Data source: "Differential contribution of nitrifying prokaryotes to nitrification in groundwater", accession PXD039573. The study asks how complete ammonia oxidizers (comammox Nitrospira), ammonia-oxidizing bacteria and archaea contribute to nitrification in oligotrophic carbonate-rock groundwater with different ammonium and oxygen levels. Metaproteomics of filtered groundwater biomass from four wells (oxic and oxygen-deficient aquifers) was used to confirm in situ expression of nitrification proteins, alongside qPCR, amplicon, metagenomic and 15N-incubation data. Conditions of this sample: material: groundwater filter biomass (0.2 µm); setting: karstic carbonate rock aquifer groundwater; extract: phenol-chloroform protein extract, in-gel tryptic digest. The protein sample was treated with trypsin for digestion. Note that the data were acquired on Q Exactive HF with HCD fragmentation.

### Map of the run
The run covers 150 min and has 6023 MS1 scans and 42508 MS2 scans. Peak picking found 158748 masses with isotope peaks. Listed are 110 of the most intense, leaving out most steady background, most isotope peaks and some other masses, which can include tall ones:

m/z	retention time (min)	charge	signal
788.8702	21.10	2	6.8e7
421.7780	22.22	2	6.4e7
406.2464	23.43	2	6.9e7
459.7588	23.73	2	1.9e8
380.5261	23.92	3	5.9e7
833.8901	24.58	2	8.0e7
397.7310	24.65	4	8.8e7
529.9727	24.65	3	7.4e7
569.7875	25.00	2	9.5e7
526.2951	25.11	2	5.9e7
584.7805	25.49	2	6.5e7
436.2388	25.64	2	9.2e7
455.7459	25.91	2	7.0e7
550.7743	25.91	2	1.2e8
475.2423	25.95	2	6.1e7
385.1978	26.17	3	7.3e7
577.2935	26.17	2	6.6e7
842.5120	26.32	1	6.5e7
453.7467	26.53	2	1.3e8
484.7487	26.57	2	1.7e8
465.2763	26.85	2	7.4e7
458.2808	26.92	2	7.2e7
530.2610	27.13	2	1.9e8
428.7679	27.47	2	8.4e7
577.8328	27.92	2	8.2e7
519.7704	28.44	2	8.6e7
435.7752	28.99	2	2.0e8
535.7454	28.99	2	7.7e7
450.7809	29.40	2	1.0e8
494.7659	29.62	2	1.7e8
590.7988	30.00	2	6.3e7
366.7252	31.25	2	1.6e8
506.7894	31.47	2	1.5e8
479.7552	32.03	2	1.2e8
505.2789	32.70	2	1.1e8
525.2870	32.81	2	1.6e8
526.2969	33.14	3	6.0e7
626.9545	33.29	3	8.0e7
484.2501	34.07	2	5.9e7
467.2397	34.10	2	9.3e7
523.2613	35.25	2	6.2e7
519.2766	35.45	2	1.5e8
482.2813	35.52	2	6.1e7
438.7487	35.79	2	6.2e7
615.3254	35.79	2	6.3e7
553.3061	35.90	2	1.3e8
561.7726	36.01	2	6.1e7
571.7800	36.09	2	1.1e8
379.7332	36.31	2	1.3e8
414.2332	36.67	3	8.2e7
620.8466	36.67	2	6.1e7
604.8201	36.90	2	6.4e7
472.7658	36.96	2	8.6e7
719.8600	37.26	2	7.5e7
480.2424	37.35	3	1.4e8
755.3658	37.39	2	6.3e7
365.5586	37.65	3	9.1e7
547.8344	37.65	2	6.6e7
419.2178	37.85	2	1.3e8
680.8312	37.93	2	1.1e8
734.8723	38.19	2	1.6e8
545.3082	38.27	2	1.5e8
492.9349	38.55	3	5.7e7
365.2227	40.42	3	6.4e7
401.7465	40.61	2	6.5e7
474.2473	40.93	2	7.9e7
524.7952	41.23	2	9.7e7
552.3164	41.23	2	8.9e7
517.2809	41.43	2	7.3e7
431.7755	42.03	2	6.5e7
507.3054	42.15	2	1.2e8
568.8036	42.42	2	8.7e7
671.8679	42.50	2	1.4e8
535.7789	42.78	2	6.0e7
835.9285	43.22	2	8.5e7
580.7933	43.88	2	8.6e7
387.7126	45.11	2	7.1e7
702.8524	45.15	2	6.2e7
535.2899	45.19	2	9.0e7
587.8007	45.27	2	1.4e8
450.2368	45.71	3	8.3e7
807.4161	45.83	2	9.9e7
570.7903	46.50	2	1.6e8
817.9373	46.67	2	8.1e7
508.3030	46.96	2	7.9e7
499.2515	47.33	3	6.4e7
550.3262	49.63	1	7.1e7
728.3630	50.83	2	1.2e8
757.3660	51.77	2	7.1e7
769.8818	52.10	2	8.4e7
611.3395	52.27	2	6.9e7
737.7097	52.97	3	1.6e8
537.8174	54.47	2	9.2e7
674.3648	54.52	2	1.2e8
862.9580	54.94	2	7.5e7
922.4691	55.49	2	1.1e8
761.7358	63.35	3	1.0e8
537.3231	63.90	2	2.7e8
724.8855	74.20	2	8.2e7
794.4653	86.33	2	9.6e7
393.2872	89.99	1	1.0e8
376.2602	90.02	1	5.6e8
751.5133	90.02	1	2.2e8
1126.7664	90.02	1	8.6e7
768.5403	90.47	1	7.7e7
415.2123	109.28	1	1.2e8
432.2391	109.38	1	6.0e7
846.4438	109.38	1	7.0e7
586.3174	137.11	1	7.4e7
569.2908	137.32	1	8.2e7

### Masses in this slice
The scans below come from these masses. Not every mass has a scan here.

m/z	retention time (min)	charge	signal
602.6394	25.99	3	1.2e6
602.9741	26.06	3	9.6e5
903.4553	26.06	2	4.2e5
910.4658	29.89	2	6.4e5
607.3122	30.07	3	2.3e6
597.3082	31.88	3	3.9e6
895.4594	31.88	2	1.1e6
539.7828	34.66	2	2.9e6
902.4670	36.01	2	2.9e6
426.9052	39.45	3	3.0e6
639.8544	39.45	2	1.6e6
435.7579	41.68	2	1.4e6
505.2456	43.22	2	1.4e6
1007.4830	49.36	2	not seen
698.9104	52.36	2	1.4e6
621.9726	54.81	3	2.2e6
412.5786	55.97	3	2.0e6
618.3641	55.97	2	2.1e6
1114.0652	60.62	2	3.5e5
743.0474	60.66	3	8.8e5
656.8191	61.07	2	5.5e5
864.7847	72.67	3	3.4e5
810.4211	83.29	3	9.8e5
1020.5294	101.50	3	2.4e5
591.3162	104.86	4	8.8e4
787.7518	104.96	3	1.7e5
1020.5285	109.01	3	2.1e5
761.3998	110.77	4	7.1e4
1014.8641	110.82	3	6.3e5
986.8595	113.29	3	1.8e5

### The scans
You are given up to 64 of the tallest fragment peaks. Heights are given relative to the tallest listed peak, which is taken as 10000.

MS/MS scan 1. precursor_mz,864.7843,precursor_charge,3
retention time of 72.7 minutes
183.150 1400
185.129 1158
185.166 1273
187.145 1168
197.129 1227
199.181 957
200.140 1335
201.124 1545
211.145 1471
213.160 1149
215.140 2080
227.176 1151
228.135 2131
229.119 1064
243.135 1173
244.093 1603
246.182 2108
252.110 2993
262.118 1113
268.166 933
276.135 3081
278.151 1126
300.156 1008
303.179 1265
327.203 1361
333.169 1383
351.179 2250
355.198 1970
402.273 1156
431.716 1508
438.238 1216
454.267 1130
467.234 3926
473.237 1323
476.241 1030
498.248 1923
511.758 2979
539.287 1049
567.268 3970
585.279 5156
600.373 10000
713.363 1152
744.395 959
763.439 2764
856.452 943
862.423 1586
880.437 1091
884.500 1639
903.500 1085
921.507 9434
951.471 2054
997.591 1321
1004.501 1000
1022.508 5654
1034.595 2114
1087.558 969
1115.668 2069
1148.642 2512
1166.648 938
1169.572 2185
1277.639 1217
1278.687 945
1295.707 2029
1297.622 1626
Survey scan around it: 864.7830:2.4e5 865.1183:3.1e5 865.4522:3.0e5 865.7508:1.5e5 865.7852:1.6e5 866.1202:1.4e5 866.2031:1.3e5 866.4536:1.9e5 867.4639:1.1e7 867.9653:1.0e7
Call: HNVFSPPTAAFQFNLGTYPTGVVK
Reliability: medium
Runners-up: none
Fragment annotation: 600.373 [y6], 921.507 [y9], 1022.508 [b10], 585.279 [b5], 567.268 [b5-H2O], 467.234 [b9-H2O++], 276.135 [FQ internal], 252.110 [b2], 511.758 [b10++], 763.439 [y7], 1148.642 [y11], 351.179 [b3], 1169.572 [b11], 228.135 [NL internal], 1034.595 [y10], 246.182 [y2], 951.471 [b9], 1295.707 [y12], 355.198 [PTGV internal], 498.248 [b4], 1297.622 [b12], 862.423 [b8-H2O], 431.716 [b8-H2O++], 333.169 [b3-H2O], 200.140 [NL-CO internal], 438.238 [PPTAA internal], 402.273 [y4], 454.267 [PTGVV internal], 262.118 [FN internal], 880.437 [b8], 903.500 [y9-H2O], 476.241 [b9++], 1004.501 [b10-H2O], 1278.687 [y12-NH3]

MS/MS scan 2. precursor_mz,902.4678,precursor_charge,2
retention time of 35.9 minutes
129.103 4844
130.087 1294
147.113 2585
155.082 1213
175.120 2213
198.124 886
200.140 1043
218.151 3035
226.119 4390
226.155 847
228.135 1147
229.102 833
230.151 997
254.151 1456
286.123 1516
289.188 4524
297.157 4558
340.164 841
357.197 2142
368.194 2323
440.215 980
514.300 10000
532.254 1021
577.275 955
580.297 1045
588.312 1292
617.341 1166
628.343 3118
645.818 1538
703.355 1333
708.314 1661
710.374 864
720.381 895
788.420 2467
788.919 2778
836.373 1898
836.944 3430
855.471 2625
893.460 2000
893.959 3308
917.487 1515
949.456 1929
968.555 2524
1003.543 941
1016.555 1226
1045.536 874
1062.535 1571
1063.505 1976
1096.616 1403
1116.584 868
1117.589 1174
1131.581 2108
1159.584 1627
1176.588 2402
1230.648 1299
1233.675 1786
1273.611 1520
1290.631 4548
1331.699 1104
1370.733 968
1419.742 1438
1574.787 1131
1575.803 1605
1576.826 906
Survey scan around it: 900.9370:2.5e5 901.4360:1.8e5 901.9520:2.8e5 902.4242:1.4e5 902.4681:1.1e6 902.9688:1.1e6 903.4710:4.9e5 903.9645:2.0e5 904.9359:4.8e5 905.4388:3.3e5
Call: not identified

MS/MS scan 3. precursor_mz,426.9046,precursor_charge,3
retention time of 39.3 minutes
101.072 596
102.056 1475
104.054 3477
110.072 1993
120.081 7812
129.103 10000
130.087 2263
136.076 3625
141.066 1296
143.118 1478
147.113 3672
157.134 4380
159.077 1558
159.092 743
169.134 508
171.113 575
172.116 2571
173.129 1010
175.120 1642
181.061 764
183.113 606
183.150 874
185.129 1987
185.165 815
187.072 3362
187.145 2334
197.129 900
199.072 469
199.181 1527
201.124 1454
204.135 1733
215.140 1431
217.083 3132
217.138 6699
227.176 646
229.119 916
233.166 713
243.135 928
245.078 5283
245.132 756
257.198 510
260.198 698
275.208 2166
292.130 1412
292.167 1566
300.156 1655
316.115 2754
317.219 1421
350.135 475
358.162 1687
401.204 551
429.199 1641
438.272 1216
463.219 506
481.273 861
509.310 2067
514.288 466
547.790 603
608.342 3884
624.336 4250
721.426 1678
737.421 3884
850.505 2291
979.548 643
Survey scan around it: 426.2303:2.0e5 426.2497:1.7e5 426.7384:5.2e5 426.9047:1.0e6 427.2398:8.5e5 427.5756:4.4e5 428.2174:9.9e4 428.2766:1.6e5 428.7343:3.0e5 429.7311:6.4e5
Call: LADELIDAYKK
Reliability: low
Runners-up: LADELLDAYKK - low
Leucine and isoleucine cannot be told apart here.
Fragment annotation (top candidate): 129.103 [y1-H2O], 157.134 [a2], 624.336 [y5], 737.421 [y6], 147.113 [y1], 136.076 [Y immonium], 316.115 [ADE internal], 850.505 [y7], 130.087 [y1-NH3], 275.208 [y2], 509.310 [y4], 185.129 [b2], 358.162 [DEL internal], 300.156 [b3], 429.199 [b4], 102.056 [E immonium], 438.272 [y3], 481.273 [y8-H2O++], 979.548 [y8], 547.790 [y9++], 401.204 [a4], 257.198 [y2-H2O], 463.219 [IDAY internal], 350.135 [DAY internal]

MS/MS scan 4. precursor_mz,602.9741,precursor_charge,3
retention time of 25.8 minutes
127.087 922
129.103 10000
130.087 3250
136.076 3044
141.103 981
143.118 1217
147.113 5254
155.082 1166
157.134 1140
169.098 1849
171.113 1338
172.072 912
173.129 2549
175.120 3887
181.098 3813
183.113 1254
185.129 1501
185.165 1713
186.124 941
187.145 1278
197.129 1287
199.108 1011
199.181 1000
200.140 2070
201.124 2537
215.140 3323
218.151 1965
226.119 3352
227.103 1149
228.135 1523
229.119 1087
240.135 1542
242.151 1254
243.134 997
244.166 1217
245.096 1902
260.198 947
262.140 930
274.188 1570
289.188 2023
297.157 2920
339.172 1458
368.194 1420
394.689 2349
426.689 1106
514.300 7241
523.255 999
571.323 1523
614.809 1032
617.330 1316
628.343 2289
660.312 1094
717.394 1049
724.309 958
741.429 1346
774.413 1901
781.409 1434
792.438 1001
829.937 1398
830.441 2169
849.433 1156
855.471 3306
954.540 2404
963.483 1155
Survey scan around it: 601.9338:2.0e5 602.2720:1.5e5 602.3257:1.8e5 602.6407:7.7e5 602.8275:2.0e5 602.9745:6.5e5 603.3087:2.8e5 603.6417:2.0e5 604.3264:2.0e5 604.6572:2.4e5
Call: M(ox)PGVGEHQVNINPQAAK at M+1
Reliability: high
Runners-up: none
Fragment annotation: 129.103 [y1-H2O], 514.300 [y5], 147.113 [y1], 181.098 [b2-CH4SO], 855.471 [y8], 130.087 [y1-NH3], 297.157 [PQA internal], 201.124 [y2-NH3], 954.540 [y9], 628.343 [y6], 830.441 [y16++ isotope], 200.140 [y2-H2O], 289.188 [y3], 218.151 [y2], 245.096 [b2], 781.409 [y15++], 368.194 [PQAA internal], 829.937 [y16++], 741.429 [y7], 426.689 [b8++], 660.312 [b7-CH4SO], 523.255 [b6-CH4SO], 724.309 [b7]

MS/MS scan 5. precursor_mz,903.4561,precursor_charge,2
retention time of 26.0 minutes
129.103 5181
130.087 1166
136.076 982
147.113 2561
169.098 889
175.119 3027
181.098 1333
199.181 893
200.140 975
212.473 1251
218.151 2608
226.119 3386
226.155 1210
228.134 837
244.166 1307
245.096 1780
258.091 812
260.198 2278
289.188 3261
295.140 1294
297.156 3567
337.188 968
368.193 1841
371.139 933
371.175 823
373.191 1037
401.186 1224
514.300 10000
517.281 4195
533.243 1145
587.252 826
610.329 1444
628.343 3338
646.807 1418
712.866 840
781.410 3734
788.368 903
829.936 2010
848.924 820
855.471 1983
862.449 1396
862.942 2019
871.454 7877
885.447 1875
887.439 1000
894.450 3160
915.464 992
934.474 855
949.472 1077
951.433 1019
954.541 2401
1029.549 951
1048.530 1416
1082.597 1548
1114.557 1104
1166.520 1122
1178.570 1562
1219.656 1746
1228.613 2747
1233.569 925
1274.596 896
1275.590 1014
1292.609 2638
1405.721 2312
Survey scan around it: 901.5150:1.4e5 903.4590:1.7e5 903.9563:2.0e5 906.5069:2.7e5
Call: M(ox)PGVGEHQVNINPQAAK
Reliability: high
Runners-up: none
Fragment annotation: 514.300 [y5], 871.454 [precursor-CH4SO++], 129.103 [y1-H2O], 781.410 [y15++], 297.156 [PQA internal], 226.119 [PQ internal], 628.343 [y6], 289.188 [y3], 894.450 [precursor-H2O++], 1228.613 [b12-CH4SO], 1292.609 [b12], 218.151 [y2], 147.113 [y1], 954.541 [y9], 1405.721 [y13], 829.936 [y16++], 855.471 [y8], 368.193 [PQAA internal], 245.096 [b2], 1219.656 [y11], 1178.570 [b11], 1082.597 [y10], 610.329 [y11++], 646.807 [b12++], 181.098 [b2-CH4SO], 401.186 [b4], 130.087 [y1-NH3], 533.243 [b10++], 373.191 [a4], 951.433 [b9], 1275.590 [b12-NH3], 887.439 [b9-CH4SO], 200.140 [y2-H2O], 337.188 [b4-CH4SO], 788.368 [b8-CH4SO], 1274.596 [b12-H2O], 228.134 [QV internal], 587.252 [b6]

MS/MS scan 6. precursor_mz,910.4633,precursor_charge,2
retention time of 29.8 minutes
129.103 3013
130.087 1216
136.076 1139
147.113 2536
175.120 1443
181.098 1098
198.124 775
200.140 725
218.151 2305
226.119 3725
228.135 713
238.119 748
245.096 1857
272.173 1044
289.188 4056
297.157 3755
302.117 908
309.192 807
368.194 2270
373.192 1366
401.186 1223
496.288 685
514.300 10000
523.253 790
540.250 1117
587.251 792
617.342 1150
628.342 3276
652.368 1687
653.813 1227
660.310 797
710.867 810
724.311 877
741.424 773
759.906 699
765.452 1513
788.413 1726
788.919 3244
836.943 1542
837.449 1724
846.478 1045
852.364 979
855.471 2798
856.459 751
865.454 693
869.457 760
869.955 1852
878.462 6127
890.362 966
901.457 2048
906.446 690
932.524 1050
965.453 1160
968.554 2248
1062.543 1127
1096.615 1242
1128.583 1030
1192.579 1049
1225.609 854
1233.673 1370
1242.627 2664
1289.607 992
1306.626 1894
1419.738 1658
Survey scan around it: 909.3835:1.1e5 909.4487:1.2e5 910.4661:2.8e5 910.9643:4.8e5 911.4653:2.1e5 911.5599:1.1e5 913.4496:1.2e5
Call: unidentified

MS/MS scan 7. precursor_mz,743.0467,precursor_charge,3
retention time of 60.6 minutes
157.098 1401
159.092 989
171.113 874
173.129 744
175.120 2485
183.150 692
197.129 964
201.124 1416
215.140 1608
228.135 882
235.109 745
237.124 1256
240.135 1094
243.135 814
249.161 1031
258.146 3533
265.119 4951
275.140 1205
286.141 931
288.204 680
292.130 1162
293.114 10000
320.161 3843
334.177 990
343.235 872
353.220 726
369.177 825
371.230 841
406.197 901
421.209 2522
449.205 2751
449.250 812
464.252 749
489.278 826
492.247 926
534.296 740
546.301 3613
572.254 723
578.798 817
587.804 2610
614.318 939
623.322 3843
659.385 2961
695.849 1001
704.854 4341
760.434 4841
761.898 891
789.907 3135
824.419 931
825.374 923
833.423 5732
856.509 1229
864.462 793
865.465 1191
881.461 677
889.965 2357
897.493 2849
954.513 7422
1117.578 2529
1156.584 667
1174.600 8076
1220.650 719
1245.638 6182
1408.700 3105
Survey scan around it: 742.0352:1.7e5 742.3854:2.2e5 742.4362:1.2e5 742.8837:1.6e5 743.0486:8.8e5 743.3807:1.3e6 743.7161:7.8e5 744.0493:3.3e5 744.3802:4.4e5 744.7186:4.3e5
Call: GVYEISGLYAGYGHTLGNSLR
Reliability: high
Runners-up: none
Fragment annotation: 293.114 [YE internal], 1174.600 [y11], 954.513 [y9], 1245.638 [y12], 833.423 [y16++], 265.119 [YE-CO internal], 760.434 [y7], 704.854 [y13++], 320.161 [b3], 623.322 [y12++], 546.301 [y5], 258.146 [ISG internal], 789.907 [y15++], 1408.700 [y13], 659.385 [y6], 897.493 [y8], 449.205 [b4], 587.804 [y11++], 1117.578 [y10], 421.209 [a4], 175.120 [y1], 889.965 [y17++], 215.140 [TL internal], 201.124 [IS internal], 157.098 [b2], 292.130 [YAG internal], 240.135 [ISG-H2O internal], 695.849 [y13-H2O++], 334.177 [GLY internal], 197.129 [TL-H2O internal], 614.318 [y12-H2O++], 824.419 [y16-H2O++], 406.197 [YEI internal], 171.113 [GL internal], 371.230 [ISGL internal], 489.278 [y4], 578.798 [y11-H2O++], 243.135 [EI internal], 449.250 [y8++], 235.109 [YA internal], 173.129 [IS-CO internal], 288.204 [y2], 1156.584 [y11-H2O]

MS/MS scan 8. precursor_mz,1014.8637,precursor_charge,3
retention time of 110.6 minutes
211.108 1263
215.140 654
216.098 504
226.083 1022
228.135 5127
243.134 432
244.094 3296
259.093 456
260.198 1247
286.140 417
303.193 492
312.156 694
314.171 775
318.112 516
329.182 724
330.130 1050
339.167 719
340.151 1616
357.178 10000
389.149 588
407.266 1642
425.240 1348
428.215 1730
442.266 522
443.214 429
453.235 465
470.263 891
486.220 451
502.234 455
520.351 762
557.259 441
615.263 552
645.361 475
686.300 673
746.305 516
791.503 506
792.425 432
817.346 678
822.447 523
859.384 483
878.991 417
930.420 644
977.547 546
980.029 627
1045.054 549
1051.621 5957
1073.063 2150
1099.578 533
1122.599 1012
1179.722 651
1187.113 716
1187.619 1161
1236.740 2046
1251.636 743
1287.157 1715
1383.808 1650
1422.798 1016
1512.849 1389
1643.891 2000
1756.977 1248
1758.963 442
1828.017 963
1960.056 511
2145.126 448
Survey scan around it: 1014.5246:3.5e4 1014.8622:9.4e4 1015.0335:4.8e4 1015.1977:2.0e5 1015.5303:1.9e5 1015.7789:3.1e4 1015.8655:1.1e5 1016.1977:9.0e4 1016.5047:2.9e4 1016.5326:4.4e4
Call: INEIAEEVGEMALMEFGKPYGTLLFLK
Reliability: high
Runners-up: none
Fragment annotation: 357.178 [b3], 1051.621 [y9], 228.135 [b2], 244.094 [NE internal], 1073.063 [y19++], 1236.740 [y11], 1643.891 [y14], 428.215 [NEIA internal], 1287.157 [y23++], 1383.808 [y12], 407.266 [y3], 340.151 [b3-NH3], 1512.849 [y13], 211.108 [b2-NH3], 1756.977 [y15], 260.198 [y2], 1187.619 [y21++ isotope], 330.130 [AEE internal], 226.083 [NE-H2O internal], 1122.599 [y20++], 1828.017 [y16], 470.263 [b4], 314.171 [EIA internal], 520.351 [y4], 1251.636 [y22++], 329.182 [a3], 339.167 [b3-H2O], 1187.113 [y21++], 215.140 [TL internal], 1179.722 [y10], 980.029 [y17++], 389.149 [GEMA internal], 822.447 [y14++], 442.266 [a4], 318.112 [GEM internal], 791.503 [y7], 216.098 [NE-CO internal], 645.361 [PYGTLL internal], 453.235 [b4-NH3], 259.093 [EE internal], 2145.126 [y19], 243.134 [EI internal], 443.214 [EIAE internal], 286.140 [EVG internal], 878.991 [y15++]

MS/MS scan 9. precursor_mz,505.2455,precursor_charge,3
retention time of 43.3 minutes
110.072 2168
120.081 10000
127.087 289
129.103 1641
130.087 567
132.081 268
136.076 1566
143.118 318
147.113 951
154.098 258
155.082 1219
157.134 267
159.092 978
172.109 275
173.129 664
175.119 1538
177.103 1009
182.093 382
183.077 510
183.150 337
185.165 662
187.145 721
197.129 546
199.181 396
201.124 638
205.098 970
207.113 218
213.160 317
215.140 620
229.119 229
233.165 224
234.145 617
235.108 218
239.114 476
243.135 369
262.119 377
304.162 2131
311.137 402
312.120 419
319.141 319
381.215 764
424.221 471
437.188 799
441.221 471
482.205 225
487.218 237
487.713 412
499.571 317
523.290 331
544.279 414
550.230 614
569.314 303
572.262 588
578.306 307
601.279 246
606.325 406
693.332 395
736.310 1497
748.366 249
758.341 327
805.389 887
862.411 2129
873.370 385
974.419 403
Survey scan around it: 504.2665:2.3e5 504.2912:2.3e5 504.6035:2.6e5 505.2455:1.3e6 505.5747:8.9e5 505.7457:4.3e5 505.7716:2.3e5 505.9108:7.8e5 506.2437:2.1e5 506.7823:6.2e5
Call: QAELVTNWMHER
Reliability: fairly high
Runners-up: none
Fragment annotation: 110.072 [H immonium], 304.162 [y2], 175.119 [y1], 159.092 [W immonium], 572.262 [y4], 183.077 [b2-NH3], 424.221 [b4-H2O], 441.221 [y3], 312.120 [b3-NH3], 311.137 [b3-H2O], 693.332 [y11++], 182.093 [b2-H2O], 523.290 [b5-H2O], 758.341 [y5], 499.571 [precursor-NH3+++], 172.109 [a2], 487.218 [y7++]

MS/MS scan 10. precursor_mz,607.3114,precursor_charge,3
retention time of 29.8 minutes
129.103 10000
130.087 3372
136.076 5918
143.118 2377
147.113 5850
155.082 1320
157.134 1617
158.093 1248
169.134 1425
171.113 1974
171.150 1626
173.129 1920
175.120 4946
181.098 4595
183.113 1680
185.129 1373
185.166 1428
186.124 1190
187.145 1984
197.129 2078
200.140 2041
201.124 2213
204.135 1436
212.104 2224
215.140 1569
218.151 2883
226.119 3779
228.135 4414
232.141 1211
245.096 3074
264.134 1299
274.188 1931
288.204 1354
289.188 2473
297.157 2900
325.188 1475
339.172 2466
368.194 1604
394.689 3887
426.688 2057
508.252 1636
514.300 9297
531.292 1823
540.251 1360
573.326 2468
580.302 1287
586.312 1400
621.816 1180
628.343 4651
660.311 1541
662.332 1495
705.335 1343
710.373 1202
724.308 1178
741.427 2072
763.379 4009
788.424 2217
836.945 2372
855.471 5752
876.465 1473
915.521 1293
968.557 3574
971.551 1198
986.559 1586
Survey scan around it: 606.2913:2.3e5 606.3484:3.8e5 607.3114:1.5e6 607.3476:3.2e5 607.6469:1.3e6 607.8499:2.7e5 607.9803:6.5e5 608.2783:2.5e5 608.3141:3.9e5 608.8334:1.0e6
Call: not identified

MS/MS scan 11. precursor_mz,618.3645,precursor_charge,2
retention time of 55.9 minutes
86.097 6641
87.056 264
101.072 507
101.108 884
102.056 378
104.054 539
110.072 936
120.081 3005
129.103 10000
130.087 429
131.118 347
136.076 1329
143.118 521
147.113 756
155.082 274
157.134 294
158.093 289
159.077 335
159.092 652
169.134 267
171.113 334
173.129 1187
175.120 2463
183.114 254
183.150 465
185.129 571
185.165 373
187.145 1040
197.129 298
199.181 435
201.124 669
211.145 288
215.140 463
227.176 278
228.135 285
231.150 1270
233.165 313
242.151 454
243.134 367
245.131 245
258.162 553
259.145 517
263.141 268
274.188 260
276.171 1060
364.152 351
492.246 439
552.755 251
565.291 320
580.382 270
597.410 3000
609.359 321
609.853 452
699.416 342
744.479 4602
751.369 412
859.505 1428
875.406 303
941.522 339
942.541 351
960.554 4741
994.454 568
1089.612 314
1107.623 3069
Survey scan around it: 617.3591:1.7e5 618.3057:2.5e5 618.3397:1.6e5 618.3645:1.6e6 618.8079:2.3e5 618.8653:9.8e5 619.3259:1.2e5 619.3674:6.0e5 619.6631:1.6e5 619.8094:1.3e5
Call: KFTDFPLLVR
Reliability: high
Runners-up: none
Fragment annotation: 86.097 [L/I immonium], 960.554 [y8], 744.479 [y6], 1107.623 [y9], 120.081 [F immonium], 597.410 [y5], 175.120 [y1], 859.505 [y7], 276.171 [b2], 101.108 [a1], 258.162 [b2-H2O], 259.145 [b2-NH3], 183.150 [PL-CO internal], 609.853 [precursor-NH3++], 492.246 [b4], 199.181 [LL-CO internal], 364.152 [FTD internal], 942.541 [y8-H2O], 609.359 [precursor-H2O++], 1089.612 [y9-H2O], 158.093 [y1-NH3], 211.145 [PL internal], 227.176 [LL internal], 580.382 [y5-NH3], 274.188 [y2], 245.131 [FP internal]

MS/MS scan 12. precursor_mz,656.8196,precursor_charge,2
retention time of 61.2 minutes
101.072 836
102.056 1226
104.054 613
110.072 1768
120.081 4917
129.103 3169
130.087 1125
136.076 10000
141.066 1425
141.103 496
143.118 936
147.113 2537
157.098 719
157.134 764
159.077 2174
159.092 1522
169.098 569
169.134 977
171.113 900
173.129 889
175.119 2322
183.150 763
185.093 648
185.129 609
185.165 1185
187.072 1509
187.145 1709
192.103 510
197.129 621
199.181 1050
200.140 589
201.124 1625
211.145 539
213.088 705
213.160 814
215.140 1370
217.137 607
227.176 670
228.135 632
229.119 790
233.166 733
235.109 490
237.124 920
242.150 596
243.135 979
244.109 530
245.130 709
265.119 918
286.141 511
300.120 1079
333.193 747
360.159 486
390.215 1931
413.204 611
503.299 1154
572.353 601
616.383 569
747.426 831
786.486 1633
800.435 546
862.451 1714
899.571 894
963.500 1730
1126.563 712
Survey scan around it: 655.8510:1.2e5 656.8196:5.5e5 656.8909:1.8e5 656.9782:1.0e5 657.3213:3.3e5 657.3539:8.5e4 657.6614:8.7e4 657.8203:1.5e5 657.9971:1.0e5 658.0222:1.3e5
Call: GEYTDMLLGWK
Reliability: high
Runners-up: none
Fragment annotation: 136.076 [Y immonium], 129.103 [y1-H2O], 147.113 [y1], 159.077 [a2], 390.215 [y3], 963.500 [y8], 862.451 [y7], 159.092 [W immonium], 187.072 [b2], 102.056 [E immonium], 503.299 [y4], 130.087 [y1-NH3], 747.426 [y6], 333.193 [y2], 1126.563 [y9], 104.054 [M immonium], 616.383 [y5], 360.159 [DML internal]

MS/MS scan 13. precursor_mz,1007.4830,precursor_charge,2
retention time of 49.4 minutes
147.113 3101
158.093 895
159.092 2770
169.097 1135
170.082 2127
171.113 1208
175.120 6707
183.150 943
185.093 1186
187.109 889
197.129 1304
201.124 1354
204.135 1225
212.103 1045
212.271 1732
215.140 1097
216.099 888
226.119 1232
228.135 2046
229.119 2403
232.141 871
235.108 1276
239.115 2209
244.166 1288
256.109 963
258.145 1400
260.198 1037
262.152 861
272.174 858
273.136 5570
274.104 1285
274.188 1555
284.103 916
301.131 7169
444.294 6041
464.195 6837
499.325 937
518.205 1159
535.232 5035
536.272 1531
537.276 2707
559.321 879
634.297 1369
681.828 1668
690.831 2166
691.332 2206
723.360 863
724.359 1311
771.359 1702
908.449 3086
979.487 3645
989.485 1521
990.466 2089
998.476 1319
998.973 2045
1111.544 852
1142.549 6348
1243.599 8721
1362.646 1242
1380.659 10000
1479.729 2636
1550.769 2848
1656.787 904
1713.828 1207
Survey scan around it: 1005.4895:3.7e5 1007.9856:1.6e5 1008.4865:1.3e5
Call: NWYAVHTYAGYEDAVVR
Reliability: high
Runners-up: none
Fragment annotation: 1380.659 [y12], 1243.599 [y11], 301.131 [b2], 464.195 [b3], 175.120 [y1], 1142.549 [y10], 444.294 [y4], 273.136 [a2], 535.232 [b4], 979.487 [y9], 908.449 [y8], 1550.769 [y14], 159.092 [W immonium], 1479.729 [y13], 239.115 [HT internal], 691.332 [y12++ isotope], 690.831 [y12++], 998.973 [precursor-NH3++], 771.359 [b6], 681.828 [y12-H2O++], 274.188 [y2], 634.297 [b5], 998.476 [precursor-H2O++], 235.108 [YA internal], 1362.646 [y12-H2O], 171.113 [AV internal], 1713.828 [y15], 518.205 [b4-NH3], 284.103 [b2-NH3], 158.093 [y1-NH3], 559.321 [y5]

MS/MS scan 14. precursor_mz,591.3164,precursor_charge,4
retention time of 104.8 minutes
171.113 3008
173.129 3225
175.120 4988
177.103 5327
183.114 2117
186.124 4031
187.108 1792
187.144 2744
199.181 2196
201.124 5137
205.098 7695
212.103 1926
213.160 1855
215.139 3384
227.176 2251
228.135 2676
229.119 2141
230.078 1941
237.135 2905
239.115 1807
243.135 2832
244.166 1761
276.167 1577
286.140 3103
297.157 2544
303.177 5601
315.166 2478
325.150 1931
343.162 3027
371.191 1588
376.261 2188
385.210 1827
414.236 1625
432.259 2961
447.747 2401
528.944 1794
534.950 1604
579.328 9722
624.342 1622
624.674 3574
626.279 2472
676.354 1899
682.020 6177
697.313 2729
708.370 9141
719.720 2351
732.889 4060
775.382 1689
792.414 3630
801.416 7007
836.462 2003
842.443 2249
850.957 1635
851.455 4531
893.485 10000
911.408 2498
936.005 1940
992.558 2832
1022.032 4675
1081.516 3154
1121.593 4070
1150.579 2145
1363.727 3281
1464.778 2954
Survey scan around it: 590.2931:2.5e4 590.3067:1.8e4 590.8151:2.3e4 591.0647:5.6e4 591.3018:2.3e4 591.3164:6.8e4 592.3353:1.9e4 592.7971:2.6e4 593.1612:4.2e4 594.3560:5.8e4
Call: FGLGDGIVHTLEEVGKEFGVTR at M+2
Reliability: high
Runners-up: none
Fragment annotation: 893.485 [y8], 579.328 [y5], 708.370 [y6], 205.098 [b2], 801.416 [y14++], 177.103 [a2], 201.124 [VT internal], 175.120 [y1], 1022.032 [y19++], 851.455 [y15++ isotope], 1121.593 [y10], 732.889 [y13++], 186.124 [GK internal], 792.414 [y14-H2O++], 624.674 [y17+++ isotope], 215.139 [TL internal], 1363.727 [y12], 173.129 [VT-CO internal], 286.140 [LGD internal], 343.162 [GLGD internal], 171.113 [GL internal], 432.259 [y4], 1464.778 [y13], 237.135 [VH internal], 243.135 [LE internal], 992.558 [y9], 187.144 [TL-CO internal], 228.135 [GLG internal], 297.157 [GKE-H2O internal], 315.166 [GKE internal], 842.443 [y15-NH3++], 229.119 [EV internal], 183.114 [VT-H2O internal], 836.462 [y7], 230.078 [GDG internal], 936.005 [y17++], 213.160 [IV internal], 385.210 [DGIV internal], 239.115 [HT internal], 850.957 [y15++], 414.236 [EVGK internal], 624.342 [y17+++], 276.167 [y2]

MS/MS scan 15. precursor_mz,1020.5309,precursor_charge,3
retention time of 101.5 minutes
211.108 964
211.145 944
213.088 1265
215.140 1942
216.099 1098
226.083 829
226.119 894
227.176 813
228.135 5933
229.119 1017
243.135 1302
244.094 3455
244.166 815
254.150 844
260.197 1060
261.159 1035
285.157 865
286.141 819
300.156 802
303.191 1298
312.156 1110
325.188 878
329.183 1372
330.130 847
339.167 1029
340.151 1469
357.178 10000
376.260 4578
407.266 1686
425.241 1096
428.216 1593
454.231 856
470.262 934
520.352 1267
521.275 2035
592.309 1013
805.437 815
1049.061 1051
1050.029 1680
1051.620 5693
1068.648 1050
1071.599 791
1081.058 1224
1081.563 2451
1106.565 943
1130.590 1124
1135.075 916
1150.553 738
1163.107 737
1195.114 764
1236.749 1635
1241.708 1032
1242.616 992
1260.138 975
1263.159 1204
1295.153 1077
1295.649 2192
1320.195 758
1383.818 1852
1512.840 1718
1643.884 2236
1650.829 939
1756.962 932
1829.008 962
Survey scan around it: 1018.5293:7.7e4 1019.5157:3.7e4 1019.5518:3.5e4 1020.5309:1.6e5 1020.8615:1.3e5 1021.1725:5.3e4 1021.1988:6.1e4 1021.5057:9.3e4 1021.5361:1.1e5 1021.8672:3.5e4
Call: INEIAEEVGEM(ox)ALMEFGKPYGTLLFLK at M+1
Reliability: high
Runners-up: none
Fragment annotation: 357.178 [b3], 228.135 [b2], 1051.620 [y9], 244.094 [NE internal], 1081.563 [y19++ isotope], 1643.884 [y14], 1295.649 [y23++ isotope], 215.140 [TL internal], 1383.818 [y12], 1512.840 [y13], 407.266 [y3], 1236.749 [y11], 428.216 [NEIA internal], 340.151 [b3-NH3], 329.183 [a3], 243.135 [EI internal], 520.352 [y4], 1081.058 [y19++], 1263.159 [y23-CH4SO++], 1130.590 [y20++], 216.099 [NE-CO internal], 1295.153 [y23++], 260.197 [y2], 1049.061 [y19-CH4SO++], 261.159 [LF internal], 339.167 [b3-H2O], 229.119 [EV internal], 211.108 [b2-NH3], 470.262 [b4], 1756.962 [y15], 330.130 [AEE internal], 226.083 [NE-H2O internal], 286.141 [EVG internal], 227.176 [LL internal], 1195.114 [y21++]

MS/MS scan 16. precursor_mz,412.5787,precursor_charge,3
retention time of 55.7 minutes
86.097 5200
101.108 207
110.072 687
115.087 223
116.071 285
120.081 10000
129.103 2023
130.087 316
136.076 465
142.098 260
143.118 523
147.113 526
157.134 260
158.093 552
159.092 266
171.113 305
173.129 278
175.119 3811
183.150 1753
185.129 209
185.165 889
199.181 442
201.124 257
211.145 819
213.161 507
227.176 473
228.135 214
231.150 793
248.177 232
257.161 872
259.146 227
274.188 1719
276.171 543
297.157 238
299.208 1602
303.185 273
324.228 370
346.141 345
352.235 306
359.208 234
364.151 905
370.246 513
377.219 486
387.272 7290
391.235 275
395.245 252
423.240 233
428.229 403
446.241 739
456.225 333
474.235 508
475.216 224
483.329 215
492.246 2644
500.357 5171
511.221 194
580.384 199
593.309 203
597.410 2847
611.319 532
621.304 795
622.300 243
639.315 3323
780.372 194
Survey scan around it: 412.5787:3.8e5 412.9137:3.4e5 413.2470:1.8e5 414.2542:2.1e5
Same neutral mass as scan 11, in a different charge state and at about the same time. The peaks in common include that scan's b2, b4, y1, y2 and y5.
Call: KFTDFPLLVR
Reliability: high
Runners-up: none
Fragment annotation: 120.081 [F immonium], 387.272 [y3], 86.097 [L/I immonium], 500.357 [y4], 175.119 [y1], 639.315 [b5], 597.410 [y5], 492.246 [b4], 183.150 [PL-CO internal], 274.188 [y2], 299.208 [y5++], 364.151 [FTD internal], 185.165 [LV-CO internal], 257.161 [y2-NH3], 211.145 [PL internal], 621.304 [b5-H2O], 158.093 [y1-NH3], 276.171 [b2], 611.319 [a5], 370.246 [y3-NH3], 474.235 [b4-H2O], 213.161 [LV internal], 377.219 [b3], 227.176 [LL internal], 199.181 [LL-CO internal], 324.228 [PLL internal], 346.141 [FTD-H2O internal], 359.208 [b3-H2O], 248.177 [a2], 259.146 [b2-NH3], 475.216 [b4-NH3], 483.329 [y4-NH3], 101.108 [a1], 580.384 [y5-NH3], 511.221 [FTDF internal]

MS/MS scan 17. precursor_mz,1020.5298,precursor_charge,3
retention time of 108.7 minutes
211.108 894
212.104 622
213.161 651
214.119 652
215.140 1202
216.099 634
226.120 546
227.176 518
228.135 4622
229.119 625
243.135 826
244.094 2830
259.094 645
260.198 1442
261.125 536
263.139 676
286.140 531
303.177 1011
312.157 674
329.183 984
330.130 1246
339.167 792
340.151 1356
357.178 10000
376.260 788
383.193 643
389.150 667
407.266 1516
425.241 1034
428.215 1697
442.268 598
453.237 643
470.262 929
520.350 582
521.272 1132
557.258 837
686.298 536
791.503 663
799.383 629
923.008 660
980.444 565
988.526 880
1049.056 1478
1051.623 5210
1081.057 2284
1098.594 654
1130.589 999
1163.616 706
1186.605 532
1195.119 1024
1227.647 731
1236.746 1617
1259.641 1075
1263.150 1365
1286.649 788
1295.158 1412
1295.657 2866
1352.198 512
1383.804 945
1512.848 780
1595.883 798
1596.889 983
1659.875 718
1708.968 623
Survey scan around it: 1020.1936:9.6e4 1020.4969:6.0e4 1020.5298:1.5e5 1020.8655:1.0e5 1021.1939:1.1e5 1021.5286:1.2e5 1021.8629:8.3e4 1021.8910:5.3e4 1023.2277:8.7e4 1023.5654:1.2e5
Call: INEIAEEVGEMALM(ox)EFGKPYGTLLFLK at M+1
Reliability: fairly high
Runners-up: INEIAEEVGEM(ox)ALMEFGKPYGTLLFLK at M+1 - very low
These differ only in where the modification sits.
Fragment annotation (top candidate): 357.178 [b3], 1051.623 [y9], 228.135 [b2], 1295.657 [y23++ isotope], 244.094 [NE internal], 1081.057 [y19++], 428.215 [NEIA internal], 1236.746 [y11], 407.266 [y3], 1049.056 [y19-CH4SO++], 260.198 [y2], 1295.158 [y23++], 1263.150 [y23-CH4SO++], 340.151 [b3-NH3], 330.130 [AEE internal], 215.140 [TL internal], 1259.641 [y22++], 1195.119 [y21++], 1130.589 [y20++], 329.183 [a3], 1596.889 [y14-CH4SO isotope], 1383.804 [y12], 470.262 [b4], 211.108 [b2-NH3], 243.135 [EI internal], 1595.883 [y14-CH4SO], 339.167 [b3-H2O], 1286.649 [y23-NH3++], 1512.848 [y13], 1659.875 [y14], 389.150 [GEMA internal], 791.503 [y7], 1098.594 [y20-CH4SO++], 259.094 [EE internal], 453.237 [b4-NH3], 216.099 [NE-CO internal], 799.383 [b7], 229.119 [EV internal], 1708.968 [y15-CH4SO], 442.268 [a4], 520.350 [y4], 261.125 [LM(ox) internal], 1186.605 [y21-NH3++], 286.140 [EVG internal], 227.176 [LL internal]

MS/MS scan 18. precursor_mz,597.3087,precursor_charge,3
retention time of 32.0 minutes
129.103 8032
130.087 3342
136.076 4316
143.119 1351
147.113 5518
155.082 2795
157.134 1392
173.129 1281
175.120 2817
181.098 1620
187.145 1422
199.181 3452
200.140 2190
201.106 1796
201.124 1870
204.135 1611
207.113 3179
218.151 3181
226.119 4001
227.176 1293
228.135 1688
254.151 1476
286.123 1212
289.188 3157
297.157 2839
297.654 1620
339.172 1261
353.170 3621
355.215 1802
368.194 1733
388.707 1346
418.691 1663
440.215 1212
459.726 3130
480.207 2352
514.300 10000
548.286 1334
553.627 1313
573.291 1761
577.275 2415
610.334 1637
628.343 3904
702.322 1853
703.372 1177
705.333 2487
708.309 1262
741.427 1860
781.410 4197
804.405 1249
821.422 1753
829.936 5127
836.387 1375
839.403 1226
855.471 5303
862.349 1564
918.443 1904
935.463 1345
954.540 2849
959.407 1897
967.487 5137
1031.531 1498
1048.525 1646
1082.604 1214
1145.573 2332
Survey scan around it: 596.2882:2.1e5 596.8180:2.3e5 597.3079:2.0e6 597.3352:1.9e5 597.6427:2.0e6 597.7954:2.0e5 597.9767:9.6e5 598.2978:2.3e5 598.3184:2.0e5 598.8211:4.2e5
Compared with scan 5, this peptide measures about 15.99 Da lighter. The peaks in common include that scan's y5, y6, y8, y9, y10, y11++, y15++ and y16++.
Call: MPGVGEHQVNINPQAAK
Reliability: high
Runners-up: none
Fragment annotation: 514.300 [y5], 129.103 [y1-H2O], 147.113 [y1], 855.471 [y8], 829.936 [y16++], 781.410 [y15++], 628.343 [y6], 130.087 [y1-NH3], 218.151 [y2], 289.188 [y3], 954.540 [y9], 297.157 [PQA internal], 577.275 [PGVGEH internal], 200.140 [y2-H2O], 201.124 [y2-NH3], 741.427 [y7], 201.106 [a2], 821.422 [y16-NH3++], 368.194 [PQAA internal], 418.691 [b8++], 610.334 [y11++], 254.151 [PGV internal], 553.627 [y16+++], 708.309 [b7], 1082.604 [y10], 286.123 [b3], 440.215 [PGVGE internal], 703.372 [y13++]

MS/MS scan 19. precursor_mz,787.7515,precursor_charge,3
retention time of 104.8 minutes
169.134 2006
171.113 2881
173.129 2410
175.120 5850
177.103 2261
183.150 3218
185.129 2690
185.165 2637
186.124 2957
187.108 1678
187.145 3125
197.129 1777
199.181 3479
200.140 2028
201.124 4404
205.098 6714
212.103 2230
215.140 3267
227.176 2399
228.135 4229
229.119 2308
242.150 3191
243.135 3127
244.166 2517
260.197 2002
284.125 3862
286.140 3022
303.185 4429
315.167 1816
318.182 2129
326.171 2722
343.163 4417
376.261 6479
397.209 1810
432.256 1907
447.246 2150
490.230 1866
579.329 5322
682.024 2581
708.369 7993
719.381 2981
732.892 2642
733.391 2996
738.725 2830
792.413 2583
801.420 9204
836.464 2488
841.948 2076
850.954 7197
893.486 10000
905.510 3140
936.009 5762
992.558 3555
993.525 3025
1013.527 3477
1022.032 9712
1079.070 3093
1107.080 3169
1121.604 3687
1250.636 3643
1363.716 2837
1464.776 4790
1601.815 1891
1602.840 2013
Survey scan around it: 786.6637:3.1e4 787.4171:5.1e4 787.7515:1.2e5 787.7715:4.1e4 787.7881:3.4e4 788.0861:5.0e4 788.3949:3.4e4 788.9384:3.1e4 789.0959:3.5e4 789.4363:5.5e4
Call: FGLGDGIVHTLEEVGKEFGVTR at M+1
Reliability: high
Runners-up: none
Fragment annotation: 893.486 [y8], 1022.032 [y19++], 801.420 [y14++], 708.369 [y6], 850.954 [y15++], 205.098 [b2], 175.120 [y1], 936.009 [y17++], 579.329 [y5], 1464.776 [y13], 343.163 [GLGD internal], 201.124 [VT internal], 228.135 [GLG internal], 1121.604 [y10], 1250.636 [y11], 992.558 [y9], 1013.527 [y19-NH3++], 215.140 [TL internal], 1107.080 [y21++], 243.135 [LE internal], 187.145 [TL-CO internal], 993.525 [y18++], 286.140 [LGD internal], 733.391 [y13++ isotope], 719.381 [y20+++], 186.124 [GK internal], 171.113 [GL internal], 1363.716 [y12], 732.892 [y13++], 792.413 [y14-H2O++], 836.464 [y7], 173.129 [VT-CO internal], 229.119 [EV internal], 177.103 [a2], 447.246 [y8++], 318.182 [b3], 841.948 [y15-H2O++], 432.256 [y4], 1601.815 [y14], 490.230 [b5], 315.167 [GKE internal], 197.129 [TL-H2O internal]

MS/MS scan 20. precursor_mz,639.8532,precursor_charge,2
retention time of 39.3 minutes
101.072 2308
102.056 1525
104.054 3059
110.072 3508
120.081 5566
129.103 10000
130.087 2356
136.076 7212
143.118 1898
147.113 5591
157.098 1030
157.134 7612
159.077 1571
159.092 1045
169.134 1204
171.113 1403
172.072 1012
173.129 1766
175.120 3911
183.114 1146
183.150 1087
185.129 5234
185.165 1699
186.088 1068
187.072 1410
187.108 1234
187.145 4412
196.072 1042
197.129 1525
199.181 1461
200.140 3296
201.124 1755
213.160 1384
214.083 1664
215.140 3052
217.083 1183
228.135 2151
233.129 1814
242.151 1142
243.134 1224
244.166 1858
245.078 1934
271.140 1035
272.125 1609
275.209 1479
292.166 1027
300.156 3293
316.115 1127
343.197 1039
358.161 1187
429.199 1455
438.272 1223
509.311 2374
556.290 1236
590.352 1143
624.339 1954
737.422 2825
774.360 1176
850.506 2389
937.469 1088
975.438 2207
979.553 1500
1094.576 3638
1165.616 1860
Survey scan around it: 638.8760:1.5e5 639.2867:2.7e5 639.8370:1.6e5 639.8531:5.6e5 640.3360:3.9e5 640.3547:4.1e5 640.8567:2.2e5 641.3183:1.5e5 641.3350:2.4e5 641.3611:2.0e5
Call: LADELIDAYKK
Reliability: low
Runners-up: LADELLDAYKK - low
Leucine and isoleucine cannot be told apart here.
Fragment annotation (top candidate): 129.103 [y1-H2O], 157.134 [a2], 136.076 [Y immonium], 147.113 [y1], 185.129 [b2], 1094.576 [y9], 300.156 [b3], 737.422 [y6], 850.506 [y7], 509.311 [y4], 130.087 [y1-NH3], 624.339 [y5], 1165.616 [y10], 102.056 [E immonium], 979.553 [y8], 275.209 [y2], 429.199 [b4], 438.272 [y3], 358.161 [DEL internal], 316.115 [ADE internal]

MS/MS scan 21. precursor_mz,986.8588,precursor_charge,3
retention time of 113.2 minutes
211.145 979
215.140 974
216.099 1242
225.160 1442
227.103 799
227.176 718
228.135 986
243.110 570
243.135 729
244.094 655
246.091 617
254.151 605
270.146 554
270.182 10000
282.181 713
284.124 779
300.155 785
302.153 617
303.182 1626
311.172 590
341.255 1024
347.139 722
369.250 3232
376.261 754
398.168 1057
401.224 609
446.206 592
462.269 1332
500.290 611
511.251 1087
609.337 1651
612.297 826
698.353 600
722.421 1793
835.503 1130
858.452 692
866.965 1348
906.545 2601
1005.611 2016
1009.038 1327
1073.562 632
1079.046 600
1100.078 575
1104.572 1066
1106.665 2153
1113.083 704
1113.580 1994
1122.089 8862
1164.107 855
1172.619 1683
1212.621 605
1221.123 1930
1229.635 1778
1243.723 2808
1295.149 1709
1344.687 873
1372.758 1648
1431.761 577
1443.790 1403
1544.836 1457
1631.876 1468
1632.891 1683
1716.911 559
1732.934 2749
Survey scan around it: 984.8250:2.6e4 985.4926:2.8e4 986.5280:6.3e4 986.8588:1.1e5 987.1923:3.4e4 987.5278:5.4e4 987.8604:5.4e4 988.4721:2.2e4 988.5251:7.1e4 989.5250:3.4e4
Call: GIVVMNTPEGNITSTAEHTVALLFSLSR at M+1
Reliability: high
Runners-up: none
Fragment annotation: 270.182 [b3], 1122.089 [y21++], 369.250 [b4], 1243.723 [y11], 1732.934 [y16], 906.545 [y8], 1106.665 [y10], 1005.611 [y9], 1113.580 [y21-NH3++], 1221.123 [y23-NH3++], 722.421 [y6], 1229.635 [y23++], 1295.149 [y24++], 1172.619 [y22++], 1632.891 [y15 isotope], 609.337 [y5], 1372.758 [y12], 1631.876 [y15], 1544.836 [y14], 1443.790 [y13], 866.965 [y16++], 462.269 [y4], 1009.038 [y19++], 216.099 [NT internal], 835.503 [y7], 511.251 [PEGNI internal], 398.168 [PEGN internal], 341.255 [a4], 228.135 [NI internal], 215.140 [IT internal], 1344.687 [y25++], 1164.107 [y22-NH3++], 612.297 [PEGNIT internal], 227.103 [PE internal], 284.124 [PEG internal], 347.139 [MNT internal], 227.176 [LL internal], 1113.083 [y21-H2O++], 858.452 [y16-NH3++], 1073.562 [y20++], 246.091 [MN internal], 500.290 [b5], 698.353 [b7-NH3], 446.206 [VMNT internal]

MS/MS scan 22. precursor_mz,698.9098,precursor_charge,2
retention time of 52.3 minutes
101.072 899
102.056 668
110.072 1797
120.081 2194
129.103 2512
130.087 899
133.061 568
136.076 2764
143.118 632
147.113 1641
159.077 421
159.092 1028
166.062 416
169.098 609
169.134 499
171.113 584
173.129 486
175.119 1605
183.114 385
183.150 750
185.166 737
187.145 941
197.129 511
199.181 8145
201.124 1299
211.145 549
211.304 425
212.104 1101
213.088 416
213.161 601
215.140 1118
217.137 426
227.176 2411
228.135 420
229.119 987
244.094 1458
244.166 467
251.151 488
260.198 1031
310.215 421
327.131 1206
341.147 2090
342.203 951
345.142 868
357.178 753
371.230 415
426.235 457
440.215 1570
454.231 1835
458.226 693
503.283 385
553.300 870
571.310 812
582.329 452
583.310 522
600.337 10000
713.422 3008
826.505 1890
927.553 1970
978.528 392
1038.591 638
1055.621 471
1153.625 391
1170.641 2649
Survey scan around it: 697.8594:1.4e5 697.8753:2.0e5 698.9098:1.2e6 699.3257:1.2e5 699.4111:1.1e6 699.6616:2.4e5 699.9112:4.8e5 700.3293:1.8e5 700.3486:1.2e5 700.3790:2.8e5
Call: LIDQTLLPNELK
Reliability: high
Runners-up: none
Fragment annotation: 600.337 [y5], 199.181 [a2], 713.422 [y6], 1170.641 [y10], 129.103 [y1-H2O], 227.176 [b2], 341.147 [PNE internal], 927.553 [y8], 826.505 [y7], 454.231 [LPNE internal], 147.113 [y1], 244.094 [DQ internal], 201.124 [ID-CO internal], 327.131 [DQT-H2O internal], 215.140 [TL internal], 212.104 [PN internal], 260.198 [y2], 229.119 [ID internal], 342.203 [b3], 187.145 [TL-CO internal], 101.072 [Q immonium], 130.087 [y1-NH3], 553.300 [b5-H2O], 345.142 [DQT internal], 571.310 [b5], 357.178 [IDQ internal], 183.150 [LP-CO internal], 458.226 [IDQT internal], 102.056 [E immonium], 1038.591 [y9-NH3], 211.145 [LP internal], 583.310 [y5-NH3], 197.129 [TL-H2O internal], 1055.621 [y9], 582.329 [y5-H2O], 371.230 [y3-H2O], 503.283 [y4]

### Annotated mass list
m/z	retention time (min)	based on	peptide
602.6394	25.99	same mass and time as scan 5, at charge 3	M(ox)PGVGEHQVNINPQAAK
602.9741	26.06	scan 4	M(ox)PGVGEHQVNINPQAAK at M+1
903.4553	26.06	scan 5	M(ox)PGVGEHQVNINPQAAK
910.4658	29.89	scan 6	unknown
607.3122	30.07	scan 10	unknown
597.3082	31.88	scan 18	MPGVGEHQVNINPQAAK
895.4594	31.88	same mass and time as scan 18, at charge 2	MPGVGEHQVNINPQAAK
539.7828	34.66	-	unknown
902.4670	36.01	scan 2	unknown
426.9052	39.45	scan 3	LADELIDAYKK (I or L uncertain)
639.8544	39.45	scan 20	LADELIDAYKK (I or L uncertain)
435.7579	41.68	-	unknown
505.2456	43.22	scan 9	QAELVTNWMHER
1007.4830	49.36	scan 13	NWYAVHTYAGYEDAVVR
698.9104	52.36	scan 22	LIDQTLLPNELK
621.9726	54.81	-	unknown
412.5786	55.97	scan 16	KFTDFPLLVR
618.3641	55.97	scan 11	KFTDFPLLVR
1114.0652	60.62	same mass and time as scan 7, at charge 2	GVYEISGLYAGYGHTLGNSLR
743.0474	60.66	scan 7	GVYEISGLYAGYGHTLGNSLR
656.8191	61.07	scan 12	GEYTDMLLGWK
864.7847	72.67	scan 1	HNVFSPPTAAFQFNLGTYPTGVVK (uncertain)
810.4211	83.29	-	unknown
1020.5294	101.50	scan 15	INEIAEEVGEM(ox)ALMEFGKPYGTLLFLK at M+1
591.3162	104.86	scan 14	FGLGDGIVHTLEEVGKEFGVTR at M+2
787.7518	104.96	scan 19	FGLGDGIVHTLEEVGKEFGVTR at M+1
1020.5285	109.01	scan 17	INEIAEEVGEMALM(ox)EFGKPYGTLLFLK at M+1 (site uncertain)
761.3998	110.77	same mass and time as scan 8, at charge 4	INEIAEEVGEMALMEFGKPYGTLLFLK
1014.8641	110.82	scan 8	INEIAEEVGEMALMEFGKPYGTLLFLK
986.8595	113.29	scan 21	GIVVMNTPEGNITSTAEHTVALLFSLSR at M+1